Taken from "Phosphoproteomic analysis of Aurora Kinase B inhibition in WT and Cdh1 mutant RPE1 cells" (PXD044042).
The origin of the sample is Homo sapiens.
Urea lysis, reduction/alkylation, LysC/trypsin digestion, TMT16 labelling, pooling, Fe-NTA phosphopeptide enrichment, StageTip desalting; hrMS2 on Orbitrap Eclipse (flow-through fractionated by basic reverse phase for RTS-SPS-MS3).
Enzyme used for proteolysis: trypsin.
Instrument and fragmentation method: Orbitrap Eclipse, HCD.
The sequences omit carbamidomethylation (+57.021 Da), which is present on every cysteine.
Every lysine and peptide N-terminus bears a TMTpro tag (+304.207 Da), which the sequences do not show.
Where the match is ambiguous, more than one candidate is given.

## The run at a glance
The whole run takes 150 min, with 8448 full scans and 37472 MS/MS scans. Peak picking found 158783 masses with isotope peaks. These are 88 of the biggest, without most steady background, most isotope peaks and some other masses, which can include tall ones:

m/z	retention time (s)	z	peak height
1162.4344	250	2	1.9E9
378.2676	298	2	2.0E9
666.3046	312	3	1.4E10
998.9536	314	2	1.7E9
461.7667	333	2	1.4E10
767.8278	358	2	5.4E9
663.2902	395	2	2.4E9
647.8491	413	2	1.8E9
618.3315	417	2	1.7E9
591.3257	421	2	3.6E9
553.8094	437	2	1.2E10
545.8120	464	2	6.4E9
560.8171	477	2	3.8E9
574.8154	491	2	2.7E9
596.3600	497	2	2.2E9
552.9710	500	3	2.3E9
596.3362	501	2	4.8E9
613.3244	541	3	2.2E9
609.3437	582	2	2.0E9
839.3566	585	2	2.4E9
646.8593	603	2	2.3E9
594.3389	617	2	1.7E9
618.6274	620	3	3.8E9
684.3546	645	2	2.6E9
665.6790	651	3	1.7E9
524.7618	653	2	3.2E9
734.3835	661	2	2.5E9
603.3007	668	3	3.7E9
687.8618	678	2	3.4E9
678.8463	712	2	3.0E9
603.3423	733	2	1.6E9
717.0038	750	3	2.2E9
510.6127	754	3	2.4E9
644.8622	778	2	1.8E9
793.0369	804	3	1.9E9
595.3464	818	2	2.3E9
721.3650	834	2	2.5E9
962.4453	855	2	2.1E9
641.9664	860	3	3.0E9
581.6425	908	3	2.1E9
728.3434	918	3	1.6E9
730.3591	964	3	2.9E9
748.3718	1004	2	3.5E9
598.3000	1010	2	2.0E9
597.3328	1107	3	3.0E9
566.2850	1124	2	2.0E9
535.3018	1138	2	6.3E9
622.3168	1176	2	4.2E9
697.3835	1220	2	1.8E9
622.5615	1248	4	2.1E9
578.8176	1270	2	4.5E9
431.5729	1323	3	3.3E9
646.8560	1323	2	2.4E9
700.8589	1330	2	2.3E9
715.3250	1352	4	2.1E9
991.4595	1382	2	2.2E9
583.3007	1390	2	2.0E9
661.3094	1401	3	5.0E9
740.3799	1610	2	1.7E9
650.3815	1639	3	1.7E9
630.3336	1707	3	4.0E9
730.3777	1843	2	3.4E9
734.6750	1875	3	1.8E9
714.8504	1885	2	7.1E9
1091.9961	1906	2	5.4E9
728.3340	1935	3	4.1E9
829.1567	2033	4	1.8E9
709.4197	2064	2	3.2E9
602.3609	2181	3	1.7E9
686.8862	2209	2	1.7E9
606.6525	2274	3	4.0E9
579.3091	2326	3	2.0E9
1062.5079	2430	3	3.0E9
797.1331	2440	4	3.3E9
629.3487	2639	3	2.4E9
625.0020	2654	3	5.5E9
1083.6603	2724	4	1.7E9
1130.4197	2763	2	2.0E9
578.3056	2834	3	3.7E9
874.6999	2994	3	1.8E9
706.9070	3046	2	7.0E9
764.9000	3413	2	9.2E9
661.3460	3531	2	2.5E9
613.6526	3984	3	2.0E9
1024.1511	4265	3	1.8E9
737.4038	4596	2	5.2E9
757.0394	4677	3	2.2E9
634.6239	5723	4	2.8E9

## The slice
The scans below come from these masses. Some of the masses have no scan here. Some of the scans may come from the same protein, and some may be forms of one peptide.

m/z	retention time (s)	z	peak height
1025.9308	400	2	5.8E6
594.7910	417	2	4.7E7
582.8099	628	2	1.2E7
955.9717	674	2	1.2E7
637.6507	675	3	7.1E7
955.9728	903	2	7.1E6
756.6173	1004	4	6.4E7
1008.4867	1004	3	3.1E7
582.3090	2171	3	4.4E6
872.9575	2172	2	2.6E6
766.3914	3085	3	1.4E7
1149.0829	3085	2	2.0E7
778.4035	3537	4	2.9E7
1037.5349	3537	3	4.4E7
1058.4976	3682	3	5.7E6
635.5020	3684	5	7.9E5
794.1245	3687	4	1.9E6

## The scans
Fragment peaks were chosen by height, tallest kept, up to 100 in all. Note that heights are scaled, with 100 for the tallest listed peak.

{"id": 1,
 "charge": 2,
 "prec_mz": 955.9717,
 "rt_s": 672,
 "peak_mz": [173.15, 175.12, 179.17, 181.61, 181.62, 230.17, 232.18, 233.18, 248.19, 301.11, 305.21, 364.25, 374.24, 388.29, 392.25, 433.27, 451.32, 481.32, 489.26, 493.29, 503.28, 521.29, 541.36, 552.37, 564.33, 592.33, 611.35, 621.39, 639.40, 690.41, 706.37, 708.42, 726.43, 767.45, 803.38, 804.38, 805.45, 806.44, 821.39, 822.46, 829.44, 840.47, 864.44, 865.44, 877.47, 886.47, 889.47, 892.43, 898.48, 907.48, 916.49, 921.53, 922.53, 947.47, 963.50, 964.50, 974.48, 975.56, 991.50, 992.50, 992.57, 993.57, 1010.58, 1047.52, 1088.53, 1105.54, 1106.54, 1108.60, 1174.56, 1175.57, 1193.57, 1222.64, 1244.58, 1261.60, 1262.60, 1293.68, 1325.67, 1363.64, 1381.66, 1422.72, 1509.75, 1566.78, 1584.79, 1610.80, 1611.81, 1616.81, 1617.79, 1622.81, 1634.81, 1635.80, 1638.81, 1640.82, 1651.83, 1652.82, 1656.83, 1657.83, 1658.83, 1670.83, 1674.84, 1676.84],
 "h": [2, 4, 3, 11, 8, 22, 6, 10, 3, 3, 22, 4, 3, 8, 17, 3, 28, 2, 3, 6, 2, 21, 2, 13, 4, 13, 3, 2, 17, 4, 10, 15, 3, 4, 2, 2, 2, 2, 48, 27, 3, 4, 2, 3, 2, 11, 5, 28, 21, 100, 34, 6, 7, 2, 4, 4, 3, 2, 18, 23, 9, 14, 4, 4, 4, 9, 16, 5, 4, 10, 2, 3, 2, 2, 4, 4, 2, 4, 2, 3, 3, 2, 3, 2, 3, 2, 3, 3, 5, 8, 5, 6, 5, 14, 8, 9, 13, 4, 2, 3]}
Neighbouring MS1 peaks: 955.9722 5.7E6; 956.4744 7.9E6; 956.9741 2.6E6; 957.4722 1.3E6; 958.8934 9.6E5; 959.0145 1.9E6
Peptide call: SEANDAVNS(ph)STK
Probability: 98%
Next best: none in contention
From: Protein CASC3 (CASC3, O15234)
Interpreted peaks:
ion	m/z
internal AND	301.11
intact tag	305.21
a1	364.25
b1	392.25
y1	451.32
a2	493.29
b2-18	503.28
b2	521.29
y2	552.37
a3	564.33
b3	592.33
y3-18	621.39
y3	639.40
b4	706.37
y4-98	708.42
b5-18	803.38
b5	821.39
y5-98	822.46
a6	864.44
b6	892.43
y6-98	921.53
a7	963.50
a7 isotope	964.50
b7-17	974.48
b7	991.50
y7-98	992.57
b8	1105.54
b9-98	1174.56
b10-98	1261.60
b10-98 isotope	1262.60

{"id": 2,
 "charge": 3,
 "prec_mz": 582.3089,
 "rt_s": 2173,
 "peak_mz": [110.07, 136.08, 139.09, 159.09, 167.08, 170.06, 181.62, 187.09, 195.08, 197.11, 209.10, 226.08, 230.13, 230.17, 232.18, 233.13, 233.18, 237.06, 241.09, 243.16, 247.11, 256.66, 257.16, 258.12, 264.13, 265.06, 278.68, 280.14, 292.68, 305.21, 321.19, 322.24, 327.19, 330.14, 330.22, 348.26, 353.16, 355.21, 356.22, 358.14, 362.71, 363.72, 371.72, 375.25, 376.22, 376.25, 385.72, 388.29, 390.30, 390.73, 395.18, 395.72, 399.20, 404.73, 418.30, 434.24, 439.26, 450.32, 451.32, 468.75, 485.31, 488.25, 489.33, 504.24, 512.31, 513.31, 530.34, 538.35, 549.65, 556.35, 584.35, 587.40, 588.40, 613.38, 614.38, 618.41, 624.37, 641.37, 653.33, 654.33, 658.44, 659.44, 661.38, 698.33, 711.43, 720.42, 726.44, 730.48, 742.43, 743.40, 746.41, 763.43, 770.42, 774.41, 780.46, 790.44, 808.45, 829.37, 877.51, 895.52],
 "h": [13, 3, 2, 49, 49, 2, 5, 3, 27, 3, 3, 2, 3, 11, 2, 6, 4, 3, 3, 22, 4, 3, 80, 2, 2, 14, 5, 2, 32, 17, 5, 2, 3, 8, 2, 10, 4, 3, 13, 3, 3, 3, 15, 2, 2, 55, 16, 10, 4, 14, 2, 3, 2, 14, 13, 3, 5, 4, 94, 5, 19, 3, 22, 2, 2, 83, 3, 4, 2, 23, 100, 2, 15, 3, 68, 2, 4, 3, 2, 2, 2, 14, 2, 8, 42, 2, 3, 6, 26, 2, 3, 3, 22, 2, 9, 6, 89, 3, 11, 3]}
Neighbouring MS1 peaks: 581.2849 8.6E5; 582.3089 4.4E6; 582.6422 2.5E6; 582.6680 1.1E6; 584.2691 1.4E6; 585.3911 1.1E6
Peptide call: AHAWPS(ph)PYK
Probability: 99%
Next best: none in contention
From: Retinoic acid-induced protein 3 (GPRC5A, Q8NFJ5)
Interpreted peaks:
ion	m/z
immonium H	110.07
immonium Y	136.08
immonium W	159.09
internal HA	209.10
internal AW-28	230.13
internal PS(ph)-28	237.06
b2^2	257.16
internal AW	258.12
internal PS(ph)	265.06
b3^2	292.68
intact tag	305.21
a1	348.26
y3^2	356.22
b1	376.25
b4^2	385.72
y4-98^2	390.73
internal HAW	395.18
b5^2	434.24
y5-98^2	439.26
y1	451.32
b6-98^2	468.75
a2	485.31
y5^2	488.25
b2	513.31
parent-98^3	549.65
a3	556.35
b3	584.35
y2	614.38
y3	711.43
a4	742.43
b4	770.42
y4-98	780.46
y5-98	877.51

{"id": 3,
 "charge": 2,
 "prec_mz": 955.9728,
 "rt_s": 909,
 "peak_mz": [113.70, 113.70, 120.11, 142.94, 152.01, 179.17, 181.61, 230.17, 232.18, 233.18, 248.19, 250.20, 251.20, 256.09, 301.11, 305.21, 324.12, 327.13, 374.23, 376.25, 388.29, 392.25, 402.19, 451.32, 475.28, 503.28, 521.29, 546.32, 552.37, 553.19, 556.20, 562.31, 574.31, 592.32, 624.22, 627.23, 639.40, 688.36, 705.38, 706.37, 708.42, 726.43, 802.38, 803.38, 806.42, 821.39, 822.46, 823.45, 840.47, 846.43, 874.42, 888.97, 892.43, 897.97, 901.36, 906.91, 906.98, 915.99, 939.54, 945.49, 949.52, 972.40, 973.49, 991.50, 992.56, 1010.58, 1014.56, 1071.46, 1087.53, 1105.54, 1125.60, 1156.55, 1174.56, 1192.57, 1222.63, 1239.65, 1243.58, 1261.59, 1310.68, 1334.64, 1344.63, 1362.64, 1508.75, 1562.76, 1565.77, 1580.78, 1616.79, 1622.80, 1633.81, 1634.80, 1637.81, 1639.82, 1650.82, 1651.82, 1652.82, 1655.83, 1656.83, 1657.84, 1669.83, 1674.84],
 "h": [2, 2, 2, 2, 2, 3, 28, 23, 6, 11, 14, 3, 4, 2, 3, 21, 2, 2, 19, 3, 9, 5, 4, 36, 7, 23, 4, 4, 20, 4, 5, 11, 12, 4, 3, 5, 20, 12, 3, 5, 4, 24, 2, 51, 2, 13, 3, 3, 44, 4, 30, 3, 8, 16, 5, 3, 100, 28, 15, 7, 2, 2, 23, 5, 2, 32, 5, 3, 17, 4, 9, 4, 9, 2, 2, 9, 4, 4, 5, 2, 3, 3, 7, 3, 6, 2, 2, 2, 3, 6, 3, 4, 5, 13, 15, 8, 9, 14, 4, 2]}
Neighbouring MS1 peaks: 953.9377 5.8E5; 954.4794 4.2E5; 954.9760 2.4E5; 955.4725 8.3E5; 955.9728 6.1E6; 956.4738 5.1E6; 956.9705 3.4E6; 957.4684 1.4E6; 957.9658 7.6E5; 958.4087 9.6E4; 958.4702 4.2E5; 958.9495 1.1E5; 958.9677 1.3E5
Same precursor as scan 1, but 4 min later. A modification may sit on another residue here, which would move the fragments between the two sites. Recurring here: that scan's y1, y2 and y3.
Peptide call: S(ph)EANDAVNSSTK
Probability: 99%
Next best: none in contention
From: Protein CASC3 (CASC3, O15234)
Interpreted peaks:
ion	m/z
internal AND	301.11
intact tag	305.21
y1	451.32
b2-98	503.28
y2	552.37
b3-98	574.31
y3	639.40
b4-98	688.36
y4-18	708.42
y4	726.43
b5-98	803.38
y5-18	822.46
y5-17	823.45
y5	840.47
b6-98	874.42
b5	901.36
parent-98^2	906.98
y6	939.54
b6	972.40
b7-98	973.49
y7-18	992.56
y7	1010.58
b7	1071.46
b8-98	1087.53
y8	1125.60
b9-98	1174.56
y9-17	1222.63
y9	1239.65
b10-98	1261.59
y10	1310.68
b11-98	1362.64

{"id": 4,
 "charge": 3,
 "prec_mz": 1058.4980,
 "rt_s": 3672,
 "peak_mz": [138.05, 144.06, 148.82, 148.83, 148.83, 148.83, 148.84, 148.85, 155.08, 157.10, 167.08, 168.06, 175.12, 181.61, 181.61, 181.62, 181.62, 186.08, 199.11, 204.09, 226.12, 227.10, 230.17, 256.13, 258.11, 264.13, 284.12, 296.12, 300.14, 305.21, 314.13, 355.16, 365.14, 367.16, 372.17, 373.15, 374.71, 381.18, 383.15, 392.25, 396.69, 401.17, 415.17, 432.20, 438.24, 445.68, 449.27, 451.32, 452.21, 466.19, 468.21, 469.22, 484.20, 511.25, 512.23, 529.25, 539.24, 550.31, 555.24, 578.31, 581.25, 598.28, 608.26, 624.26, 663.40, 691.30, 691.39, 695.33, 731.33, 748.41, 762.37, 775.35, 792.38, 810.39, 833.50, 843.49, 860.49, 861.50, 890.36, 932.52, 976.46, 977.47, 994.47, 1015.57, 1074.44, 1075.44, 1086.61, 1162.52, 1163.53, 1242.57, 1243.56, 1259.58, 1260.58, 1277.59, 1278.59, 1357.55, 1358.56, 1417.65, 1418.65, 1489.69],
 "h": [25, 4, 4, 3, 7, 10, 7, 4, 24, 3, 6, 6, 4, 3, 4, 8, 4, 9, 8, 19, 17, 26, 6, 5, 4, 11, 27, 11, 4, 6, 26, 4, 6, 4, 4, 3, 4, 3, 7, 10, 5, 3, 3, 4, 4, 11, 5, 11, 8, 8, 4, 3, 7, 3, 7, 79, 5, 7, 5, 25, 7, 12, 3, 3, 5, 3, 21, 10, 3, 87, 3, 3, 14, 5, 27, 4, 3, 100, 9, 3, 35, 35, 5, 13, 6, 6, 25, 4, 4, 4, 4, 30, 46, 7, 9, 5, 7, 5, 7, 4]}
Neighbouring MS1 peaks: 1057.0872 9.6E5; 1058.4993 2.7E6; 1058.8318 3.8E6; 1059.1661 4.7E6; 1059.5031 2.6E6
Peptide call: SGELGLPGAPESSTASAPGEPSPPS(ph)PPCR
Probability: 99%
Next best: none in contention
From: DDB1- and CUL4-associated factor 10 (DCAF10, Q5QP82)
Interpreted peaks:
ion	m/z
internal PG	155.08
y1	175.12
internal PE-28	199.11
internal PGA	226.12
internal PE	227.10
internal SAP	256.13
internal PGE	284.12
internal PES-18	296.12
intact tag	305.21
internal PES	314.13
internal GAPE	355.16
internal PGEP	381.18
b1	392.25
y7-98^2	396.69
internal PESS	401.17
y3-17	415.17
y3	432.20
y7^2	445.68
b2	449.27
internal PGAPE	452.21
internal PGEPS	468.21
y4-18	511.25
y4-17	512.23
y4	529.25
internal PGAPES	539.24
a3	550.31
b3	578.31
y5-98	598.28
a4	663.40
b4	691.39
y6-98	695.33
b5	748.41
y7-98	792.38
a6	833.50
b6-18	843.49
b6	861.50
y7	890.36
y9-98	976.46
y9-98 isotope	977.47
b8	1015.57
y9	1074.44
y9 isotope	1075.44
b9	1086.61
y11-98	1162.52
y11-98 isotope	1163.53
y12-98	1259.58
y12-98 isotope	1260.58
y12	1357.55
y12 isotope	1358.56
y14-98	1417.65
y14-98 isotope	1418.65

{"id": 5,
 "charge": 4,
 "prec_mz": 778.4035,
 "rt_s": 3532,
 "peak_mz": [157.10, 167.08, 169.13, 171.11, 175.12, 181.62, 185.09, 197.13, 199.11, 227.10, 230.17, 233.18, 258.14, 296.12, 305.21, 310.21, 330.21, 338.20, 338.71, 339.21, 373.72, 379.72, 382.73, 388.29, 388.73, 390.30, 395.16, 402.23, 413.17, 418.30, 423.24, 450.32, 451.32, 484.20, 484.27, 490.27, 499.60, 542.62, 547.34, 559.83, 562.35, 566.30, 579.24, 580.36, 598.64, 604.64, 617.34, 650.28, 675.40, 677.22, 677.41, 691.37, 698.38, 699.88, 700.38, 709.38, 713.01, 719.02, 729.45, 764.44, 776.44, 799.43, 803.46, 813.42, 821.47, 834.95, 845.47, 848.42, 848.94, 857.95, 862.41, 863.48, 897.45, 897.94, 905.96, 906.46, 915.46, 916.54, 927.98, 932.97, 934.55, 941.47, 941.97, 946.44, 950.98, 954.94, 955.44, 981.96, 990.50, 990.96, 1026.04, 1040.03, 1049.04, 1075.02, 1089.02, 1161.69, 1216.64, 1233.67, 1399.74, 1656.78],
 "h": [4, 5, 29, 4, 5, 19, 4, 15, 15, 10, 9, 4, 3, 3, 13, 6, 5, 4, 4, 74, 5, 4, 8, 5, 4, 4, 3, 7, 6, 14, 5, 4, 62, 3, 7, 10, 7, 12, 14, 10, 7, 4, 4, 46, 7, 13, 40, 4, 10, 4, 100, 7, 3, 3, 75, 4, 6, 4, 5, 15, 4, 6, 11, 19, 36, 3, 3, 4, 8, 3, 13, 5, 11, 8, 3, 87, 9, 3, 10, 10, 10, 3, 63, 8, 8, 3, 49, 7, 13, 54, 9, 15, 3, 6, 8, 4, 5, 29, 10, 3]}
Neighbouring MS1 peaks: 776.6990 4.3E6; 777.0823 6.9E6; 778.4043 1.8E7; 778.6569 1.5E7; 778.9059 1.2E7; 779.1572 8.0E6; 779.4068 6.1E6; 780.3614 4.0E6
Peptide call: LEQTSVRDPS(ph)PEADAPVLGSPEK
Probability: 99%
Next best: none in contention
From: Protein CASC3 (CASC3, O15234)
Interpreted peaks:
ion	m/z
internal SP-28	157.10
internal SP-18	167.08
internal PV-28	169.13
internal LG	171.11
internal SP	185.09
internal PV	197.13
internal PE-28	199.11
internal PE	227.10
internal LGS	258.14
intact tag	305.21
internal PVL	310.21
y3-18^2	330.21
y3^2	339.21
y4-18^2	373.72
y4^2	382.73
a1	390.30
y5-18^2	402.23
internal PEAD	413.17
b1	418.30
y1	451.32
internal PEADA	484.20
b2	547.34
b7^2	559.83
y2-18	562.35
y2	580.36
b8^2	617.34
b3	675.40
internal PS(ph)PEAD	677.22
y3	677.41
b10-98^2	700.38
y4	764.44
b4	776.44
y5-18	803.46
b12-98^2	813.42
y5	821.47
b5-18	845.47
b13-98^2	848.94
b12^2	862.41
b5	863.48
b13^2	897.94
b14-98^2	906.46
y6-18	916.54
y6	934.55
b15-98^2	941.97
b14-18^2	946.44
b14^2	955.44
b15-18^2	981.96
b16-98^2	990.50
b15^2	990.96
y17-98^2	1026.04
b17-98^2	1040.03
y17^2	1075.02
b17^2	1089.02
b8-17	1216.64
b8	1233.67
b10-98	1399.74

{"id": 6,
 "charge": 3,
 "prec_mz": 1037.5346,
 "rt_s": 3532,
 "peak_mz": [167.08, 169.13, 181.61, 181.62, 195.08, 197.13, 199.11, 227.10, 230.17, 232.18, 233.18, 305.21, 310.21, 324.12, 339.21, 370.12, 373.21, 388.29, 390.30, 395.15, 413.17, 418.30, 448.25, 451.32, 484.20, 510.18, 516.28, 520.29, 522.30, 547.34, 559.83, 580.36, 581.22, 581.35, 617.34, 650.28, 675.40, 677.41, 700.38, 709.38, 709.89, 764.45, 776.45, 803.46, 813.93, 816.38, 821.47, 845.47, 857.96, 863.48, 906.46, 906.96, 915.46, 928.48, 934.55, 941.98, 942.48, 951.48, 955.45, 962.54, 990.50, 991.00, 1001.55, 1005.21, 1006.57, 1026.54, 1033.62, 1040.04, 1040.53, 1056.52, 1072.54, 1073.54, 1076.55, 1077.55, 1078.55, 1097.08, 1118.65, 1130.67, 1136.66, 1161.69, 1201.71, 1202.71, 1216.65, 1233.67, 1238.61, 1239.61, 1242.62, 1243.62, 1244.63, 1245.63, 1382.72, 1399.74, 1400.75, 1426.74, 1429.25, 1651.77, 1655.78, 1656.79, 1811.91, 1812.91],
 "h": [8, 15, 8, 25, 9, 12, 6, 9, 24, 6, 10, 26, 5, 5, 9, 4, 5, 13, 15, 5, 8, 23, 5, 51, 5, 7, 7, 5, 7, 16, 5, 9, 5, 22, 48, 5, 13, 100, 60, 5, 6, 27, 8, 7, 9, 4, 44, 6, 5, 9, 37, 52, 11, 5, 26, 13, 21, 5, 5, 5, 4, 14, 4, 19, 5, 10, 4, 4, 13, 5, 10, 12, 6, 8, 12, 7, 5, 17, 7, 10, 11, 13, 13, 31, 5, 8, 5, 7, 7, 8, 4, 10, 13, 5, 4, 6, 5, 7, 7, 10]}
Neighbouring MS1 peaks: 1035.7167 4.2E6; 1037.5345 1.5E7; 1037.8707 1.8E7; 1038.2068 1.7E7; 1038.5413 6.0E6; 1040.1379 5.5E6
Same neutral mass as scan 5, at another charge and at about the same time. Recurring here: that scan's b14^2, y1, y2, y3, y3^2, y4, y5 and y6.
Peptide call: LEQTSVRDPS(ph)PEADAPVLGSPEK
Probability: 99%
Next best: none in contention
From: Protein CASC3 (CASC3, O15234)
Interpreted peaks:
ion	m/z
internal PV-28	169.13
internal PV	197.13
internal PE-28	199.11
internal PE	227.10
intact tag	305.21
internal PVL	310.21
y3^2	339.21
a1	390.30
internal PEAD	413.17
b1	418.30
y1	451.32
internal PEADA	484.20
b2	547.34
b7^2	559.83
y2	580.36
b8^2	617.34
b3	675.40
y3	677.41
b10-98^2	700.38
y4	764.45
b4	776.45
y5-18	803.46
y5	821.47
b5-18	845.47
b5	863.48
b14-98^2	906.46
b14-98^2 isotope	906.96
y6	934.55
b15-98^2	941.98
b15-98^2 isotope	942.48
b14^2	955.45
b6	962.54
b16-98^2	990.50
y7	1033.62
b17-98^2	1040.04
b7	1118.65
y8	1130.67
y9	1201.71
y9 isotope	1202.71
b8-17	1216.65
b8	1233.67
b10-98	1399.74
b10-98 isotope	1400.75
b14-98	1811.91
b14-98 isotope	1812.91

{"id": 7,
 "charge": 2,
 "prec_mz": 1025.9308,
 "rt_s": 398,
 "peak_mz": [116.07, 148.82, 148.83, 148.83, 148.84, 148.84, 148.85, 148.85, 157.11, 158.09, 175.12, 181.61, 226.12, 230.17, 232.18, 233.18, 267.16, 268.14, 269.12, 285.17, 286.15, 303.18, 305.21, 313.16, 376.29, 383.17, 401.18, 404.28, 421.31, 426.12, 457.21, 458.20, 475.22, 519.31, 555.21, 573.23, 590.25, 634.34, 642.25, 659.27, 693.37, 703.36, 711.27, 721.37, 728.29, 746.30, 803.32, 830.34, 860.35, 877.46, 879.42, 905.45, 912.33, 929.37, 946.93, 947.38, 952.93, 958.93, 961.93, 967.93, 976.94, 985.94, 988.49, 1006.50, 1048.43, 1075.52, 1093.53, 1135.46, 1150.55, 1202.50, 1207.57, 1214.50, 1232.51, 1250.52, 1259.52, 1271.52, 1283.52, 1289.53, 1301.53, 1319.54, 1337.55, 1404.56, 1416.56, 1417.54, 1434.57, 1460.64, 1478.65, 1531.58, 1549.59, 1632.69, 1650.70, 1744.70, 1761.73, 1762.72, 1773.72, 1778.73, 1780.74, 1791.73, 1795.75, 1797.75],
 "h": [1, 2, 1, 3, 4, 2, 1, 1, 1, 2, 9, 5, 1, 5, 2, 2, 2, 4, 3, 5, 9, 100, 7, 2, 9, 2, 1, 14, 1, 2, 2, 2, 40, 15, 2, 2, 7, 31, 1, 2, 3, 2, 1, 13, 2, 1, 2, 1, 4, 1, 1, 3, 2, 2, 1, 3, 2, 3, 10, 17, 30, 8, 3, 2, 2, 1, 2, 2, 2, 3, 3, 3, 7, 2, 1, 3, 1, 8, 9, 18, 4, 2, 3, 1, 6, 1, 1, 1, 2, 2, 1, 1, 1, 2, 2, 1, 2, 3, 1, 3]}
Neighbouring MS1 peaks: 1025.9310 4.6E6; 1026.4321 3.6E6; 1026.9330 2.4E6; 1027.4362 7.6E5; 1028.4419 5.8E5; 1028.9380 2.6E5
Peptide call: VDDSPSTSGGSS(ph)DGDQR
Probability: 75%
Next best: VDDSPSTSGGS(ph)SDGDQR - 25%
From: Ubiquitin-conjugating enzyme E2 E2 (UBE2E2, Q96LR5)
Interpreted peaks under the best match:
ion	m/z
y1-18	157.11
y1-17	158.09
y1	175.12
y2-18	285.17
y2-17	286.15
y2	303.18
intact tag	305.21
a1	376.29
y3-17	401.18
b1	404.28
y4-18	457.21
y4-17	458.20
y4	475.22
b2	519.31
y5-17	573.23
y5	590.25
b3	634.34
y6-98	659.27
a4	693.37
b4-18	703.36
b4	721.37
y7-98	746.30
y8-98	803.32
y9-98	860.35
a6	877.46
b6	905.45
y10-98	947.38
parent-98^2	976.94
b7-18	988.49
b7	1006.50
y11-98	1048.43
b8-18	1075.52
b8	1093.53
y12-98	1135.46
b9	1150.55
b10	1207.57
y13-98	1232.51
y14-98	1319.54
y15-98	1434.57
b13-98	1478.65
y16-98	1549.59
b15-98	1650.70

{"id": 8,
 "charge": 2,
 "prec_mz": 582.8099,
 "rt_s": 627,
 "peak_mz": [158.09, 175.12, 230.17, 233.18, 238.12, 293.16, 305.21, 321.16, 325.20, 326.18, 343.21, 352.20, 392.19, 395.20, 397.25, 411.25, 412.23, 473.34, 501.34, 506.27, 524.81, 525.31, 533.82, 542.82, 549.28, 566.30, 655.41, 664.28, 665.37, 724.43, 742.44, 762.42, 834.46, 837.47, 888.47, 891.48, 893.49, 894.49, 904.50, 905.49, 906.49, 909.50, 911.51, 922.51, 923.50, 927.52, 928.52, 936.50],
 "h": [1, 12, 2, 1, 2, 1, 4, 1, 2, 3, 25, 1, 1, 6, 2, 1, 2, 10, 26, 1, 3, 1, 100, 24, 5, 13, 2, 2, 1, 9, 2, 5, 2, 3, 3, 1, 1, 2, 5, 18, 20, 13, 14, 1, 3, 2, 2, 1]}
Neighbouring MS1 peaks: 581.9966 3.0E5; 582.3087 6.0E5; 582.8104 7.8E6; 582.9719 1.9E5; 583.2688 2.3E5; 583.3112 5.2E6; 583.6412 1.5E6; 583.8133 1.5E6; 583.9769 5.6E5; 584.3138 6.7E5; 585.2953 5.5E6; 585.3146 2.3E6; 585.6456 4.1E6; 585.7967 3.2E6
Peptide call: PVPGS(ph)PAR
Probability: 99%
Next best: none in contention
From: Rootletin (CROCC, Q5TZA2)
Interpreted peaks:
ion	m/z
y1-17	158.09
y1	175.12
intact tag	305.21
y3-18	325.20
y3-17	326.18
y3	343.21
y4-98	412.23
a2	473.34
b2	501.34
parent-98^2	533.82
y6-98	566.30
b4	655.41
y6	664.28
y7-98	665.37
b5-98	724.43

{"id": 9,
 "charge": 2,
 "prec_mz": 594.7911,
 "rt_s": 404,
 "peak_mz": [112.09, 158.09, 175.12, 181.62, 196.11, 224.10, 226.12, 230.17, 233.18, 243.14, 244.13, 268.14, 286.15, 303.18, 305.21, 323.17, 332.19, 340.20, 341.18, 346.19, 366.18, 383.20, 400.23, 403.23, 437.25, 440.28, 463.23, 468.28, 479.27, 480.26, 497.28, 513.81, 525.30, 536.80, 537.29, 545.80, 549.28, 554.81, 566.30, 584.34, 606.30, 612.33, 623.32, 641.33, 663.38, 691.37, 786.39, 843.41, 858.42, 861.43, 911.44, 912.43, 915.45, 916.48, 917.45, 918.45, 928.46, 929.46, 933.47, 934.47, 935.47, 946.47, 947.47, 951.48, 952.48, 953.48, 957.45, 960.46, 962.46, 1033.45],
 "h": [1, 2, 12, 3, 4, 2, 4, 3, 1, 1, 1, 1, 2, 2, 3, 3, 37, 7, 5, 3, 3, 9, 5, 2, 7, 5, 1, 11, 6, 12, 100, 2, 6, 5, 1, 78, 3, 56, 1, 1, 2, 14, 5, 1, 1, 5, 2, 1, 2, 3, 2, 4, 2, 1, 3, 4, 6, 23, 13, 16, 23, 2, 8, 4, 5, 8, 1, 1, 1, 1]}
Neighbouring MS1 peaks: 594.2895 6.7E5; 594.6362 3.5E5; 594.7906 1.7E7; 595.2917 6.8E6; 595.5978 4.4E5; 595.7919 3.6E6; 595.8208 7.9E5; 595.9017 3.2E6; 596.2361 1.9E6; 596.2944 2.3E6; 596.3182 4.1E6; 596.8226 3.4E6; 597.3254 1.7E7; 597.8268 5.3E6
Peptide call: YGS(ph)PPQR
Probability: 99%
Next best: none in contention
From: Protein CASC3 (CASC3, O15234)
Interpreted peaks:
ion	m/z
immonium R-17	112.09
y1-17	158.09
y1	175.12
internal PQ	226.12
y2-17	286.15
y2	303.18
intact tag	305.21
internal PPQ	323.17
y3-17	383.20
y3	400.23
a1	440.28
b1	468.28
y4-18	479.27
y4-17	480.26
y4	497.28
b2	525.30
parent-98^2	545.80
y5-98	566.30
y6-98	623.32
b4-98	691.37
b6-98	916.48

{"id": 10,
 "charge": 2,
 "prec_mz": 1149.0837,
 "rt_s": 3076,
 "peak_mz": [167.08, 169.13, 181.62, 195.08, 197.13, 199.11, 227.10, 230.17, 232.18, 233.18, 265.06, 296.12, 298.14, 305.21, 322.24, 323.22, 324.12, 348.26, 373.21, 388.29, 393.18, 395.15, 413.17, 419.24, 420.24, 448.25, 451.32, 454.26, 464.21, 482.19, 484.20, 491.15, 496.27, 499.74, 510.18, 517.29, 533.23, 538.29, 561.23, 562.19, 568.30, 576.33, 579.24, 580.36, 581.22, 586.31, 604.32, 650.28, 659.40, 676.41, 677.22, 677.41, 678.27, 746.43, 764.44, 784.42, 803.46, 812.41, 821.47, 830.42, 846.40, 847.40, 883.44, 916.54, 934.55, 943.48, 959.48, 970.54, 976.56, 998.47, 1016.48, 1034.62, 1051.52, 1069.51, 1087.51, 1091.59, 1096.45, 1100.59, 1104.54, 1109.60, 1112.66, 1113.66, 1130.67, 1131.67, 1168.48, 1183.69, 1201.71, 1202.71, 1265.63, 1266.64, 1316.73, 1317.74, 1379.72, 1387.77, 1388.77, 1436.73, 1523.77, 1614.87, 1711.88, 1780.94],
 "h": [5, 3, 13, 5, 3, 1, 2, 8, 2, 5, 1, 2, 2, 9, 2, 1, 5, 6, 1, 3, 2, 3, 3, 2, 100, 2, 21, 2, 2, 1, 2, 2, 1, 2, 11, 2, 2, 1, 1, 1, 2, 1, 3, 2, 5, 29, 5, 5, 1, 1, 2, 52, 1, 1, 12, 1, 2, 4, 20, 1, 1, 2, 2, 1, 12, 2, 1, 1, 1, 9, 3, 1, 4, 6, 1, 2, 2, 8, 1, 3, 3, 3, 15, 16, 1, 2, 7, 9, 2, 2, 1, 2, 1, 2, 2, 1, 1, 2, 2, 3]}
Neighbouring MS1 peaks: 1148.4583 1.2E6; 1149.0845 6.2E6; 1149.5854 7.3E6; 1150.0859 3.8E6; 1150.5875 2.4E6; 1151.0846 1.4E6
Compared with scan 6, this peptide measures about 813.43 Da lighter. Recurring here: scan 6's y1, y2, y3, y4, y5, y6, y8 and y9. Moved by the same mass: scan 6's b8 to 420.24 (b1 here).
Peptide call: DPS(ph)PEADAPVLGSPEK
Probability: 99%
Next best: none in contention
From: Protein CASC3 (CASC3, O15234)
Interpreted peaks:
ion	m/z
internal PV-28	169.13
internal PV	197.13
internal PE-28	199.11
internal PE	227.10
internal PS(ph)	265.06
internal PEA	298.14
intact tag	305.21
internal PEAD	413.17
b1	420.24
y1	451.32
internal PVLGS	454.26
internal PEADA	484.20
internal PS(ph)PE	491.15
b2	517.29
internal PS(ph)PEA	562.19
y2	580.36
b3-98	586.31
y3-18	659.40
internal PS(ph)PEAD	677.22
y3	677.41
y4-18	746.43
y4	764.44
y5-18	803.46
b5-98	812.41
y5	821.47
b6-98	883.44
y6-18	916.54
y6	934.55
b7-98	998.47
b8-98	1069.51
b7	1096.45
y8-18	1112.66
y8-18 isotope	1113.66
y8	1130.67
y8 isotope	1131.67
y9-18	1183.69
y9	1201.71
y9 isotope	1202.71
b10-98	1265.63
b10-98 isotope	1266.64
y10	1316.73
y10 isotope	1317.74
y11	1387.77
y11 isotope	1388.77

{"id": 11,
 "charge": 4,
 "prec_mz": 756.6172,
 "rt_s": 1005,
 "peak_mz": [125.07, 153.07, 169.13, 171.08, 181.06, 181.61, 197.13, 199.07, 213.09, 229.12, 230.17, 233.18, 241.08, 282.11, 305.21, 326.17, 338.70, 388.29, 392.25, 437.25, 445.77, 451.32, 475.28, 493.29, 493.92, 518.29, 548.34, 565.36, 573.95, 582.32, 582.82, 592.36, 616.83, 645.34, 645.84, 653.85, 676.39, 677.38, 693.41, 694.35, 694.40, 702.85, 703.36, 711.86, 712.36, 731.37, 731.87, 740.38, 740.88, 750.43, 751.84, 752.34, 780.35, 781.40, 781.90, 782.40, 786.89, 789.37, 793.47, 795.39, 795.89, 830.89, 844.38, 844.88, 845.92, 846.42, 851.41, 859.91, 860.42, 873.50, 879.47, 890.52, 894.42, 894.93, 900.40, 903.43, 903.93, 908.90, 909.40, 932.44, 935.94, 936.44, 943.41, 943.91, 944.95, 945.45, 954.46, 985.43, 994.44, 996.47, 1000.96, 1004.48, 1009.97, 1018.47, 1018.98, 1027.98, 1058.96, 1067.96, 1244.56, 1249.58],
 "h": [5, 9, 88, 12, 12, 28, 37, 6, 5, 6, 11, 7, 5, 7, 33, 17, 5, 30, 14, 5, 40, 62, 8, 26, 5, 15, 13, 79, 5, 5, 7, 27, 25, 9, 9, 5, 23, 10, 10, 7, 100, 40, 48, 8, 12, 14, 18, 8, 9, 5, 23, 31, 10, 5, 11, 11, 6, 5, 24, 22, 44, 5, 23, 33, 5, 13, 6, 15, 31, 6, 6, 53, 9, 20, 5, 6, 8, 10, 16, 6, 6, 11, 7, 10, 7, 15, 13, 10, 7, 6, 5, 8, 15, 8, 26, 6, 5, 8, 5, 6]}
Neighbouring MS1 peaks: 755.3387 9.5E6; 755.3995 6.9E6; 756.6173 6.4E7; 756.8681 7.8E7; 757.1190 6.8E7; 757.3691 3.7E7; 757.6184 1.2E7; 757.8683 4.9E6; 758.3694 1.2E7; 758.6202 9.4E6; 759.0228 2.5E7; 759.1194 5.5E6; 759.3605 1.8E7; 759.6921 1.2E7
Peptide call: STVTGERQS(ph)GDGQESTEPVENK
Probability: 99%
Next best: none in contention
From: Protein CASC3 (CASC3, O15234)
Interpreted peaks:
ion	m/z
internal PV-28	169.13
internal PV	197.13
internal VE	229.12
intact tag	305.21
internal EPV	326.17
y3-18^2	338.70
b1	392.25
y5-17^2	437.25
y5^2	445.77
y1	451.32
b2-18	475.28
b2	493.29
b7^2	518.29
y2-17	548.34
y2	565.36
b8^2	582.32
b3	592.36
b9-98^2	616.83
b10-98^2	645.34
b10-98^2 isotope	645.84
y3-18	676.39
y3-17	677.38
b4	693.41
y3	694.40
b11-98^2	702.85
b11-98^2 isotope	703.36
b12-98^2	731.37
b12-98^2 isotope	731.87
b5	750.43
b11^2	751.84
b11^2 isotope	752.34
b12^2	780.35
y4	793.47
b13-98^2	795.39
b13^2	844.38
b13^2 isotope	844.88
b14-98^2	859.91
y5-17	873.50
b6	879.47
y5	890.52
b14-17^2	900.40
b15-98^2	903.43
b15-98^2 isotope	903.93
b14^2	908.90
b14^2 isotope	909.40
b15-18^2	943.41
b15-17^2	943.91
b16-17^2	994.44
b17-98^2	1018.47
b17-17^2	1058.96

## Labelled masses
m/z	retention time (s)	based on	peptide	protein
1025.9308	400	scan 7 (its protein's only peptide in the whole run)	VDDSPSTSGGSS(ph)DGDQR (site uncertain)	UBE2E2 (rests on one peptide)
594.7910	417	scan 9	YGS(ph)PPQR	CASC3
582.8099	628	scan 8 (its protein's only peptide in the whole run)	PVPGS(ph)PAR	CROCC (rests on one peptide)
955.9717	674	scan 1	SEANDAVNS(ph)STK	CASC3
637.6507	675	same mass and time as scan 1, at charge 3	SEANDAVNS(ph)STK	CASC3
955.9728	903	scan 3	S(ph)EANDAVNSSTK	CASC3
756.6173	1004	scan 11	STVTGERQS(ph)GDGQESTEPVENK	CASC3
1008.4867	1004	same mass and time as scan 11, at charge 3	STVTGERQS(ph)GDGQESTEPVENK	CASC3
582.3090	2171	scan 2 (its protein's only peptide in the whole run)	AHAWPS(ph)PYK	GPRC5A (rests on one peptide)
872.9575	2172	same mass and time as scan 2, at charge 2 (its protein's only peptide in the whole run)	AHAWPS(ph)PYK	GPRC5A (rests on one peptide)
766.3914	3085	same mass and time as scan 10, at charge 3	DPS(ph)PEADAPVLGSPEK	CASC3
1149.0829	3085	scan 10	DPS(ph)PEADAPVLGSPEK	CASC3
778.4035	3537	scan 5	LEQTSVRDPS(ph)PEADAPVLGSPEK	CASC3
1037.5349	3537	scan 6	LEQTSVRDPS(ph)PEADAPVLGSPEK	CASC3
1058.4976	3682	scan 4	SGELGLPGAPESSTASAPGEPSPPS(ph)PPCR	DCAF10
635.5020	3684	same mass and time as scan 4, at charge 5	SGELGLPGAPESSTASAPGEPSPPS(ph)PPCR	DCAF10
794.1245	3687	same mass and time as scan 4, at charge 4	SGELGLPGAPESSTASAPGEPSPPS(ph)PPCR	DCAF10

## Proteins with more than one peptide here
- Scans 1, 3, 5, 6, 9, 10 and 11: 5 peptides of Protein CASC3 (CASC3, O15234). These scans cover residues 117-128, 140-161, 263-269 and 354-376 of its 703 residues.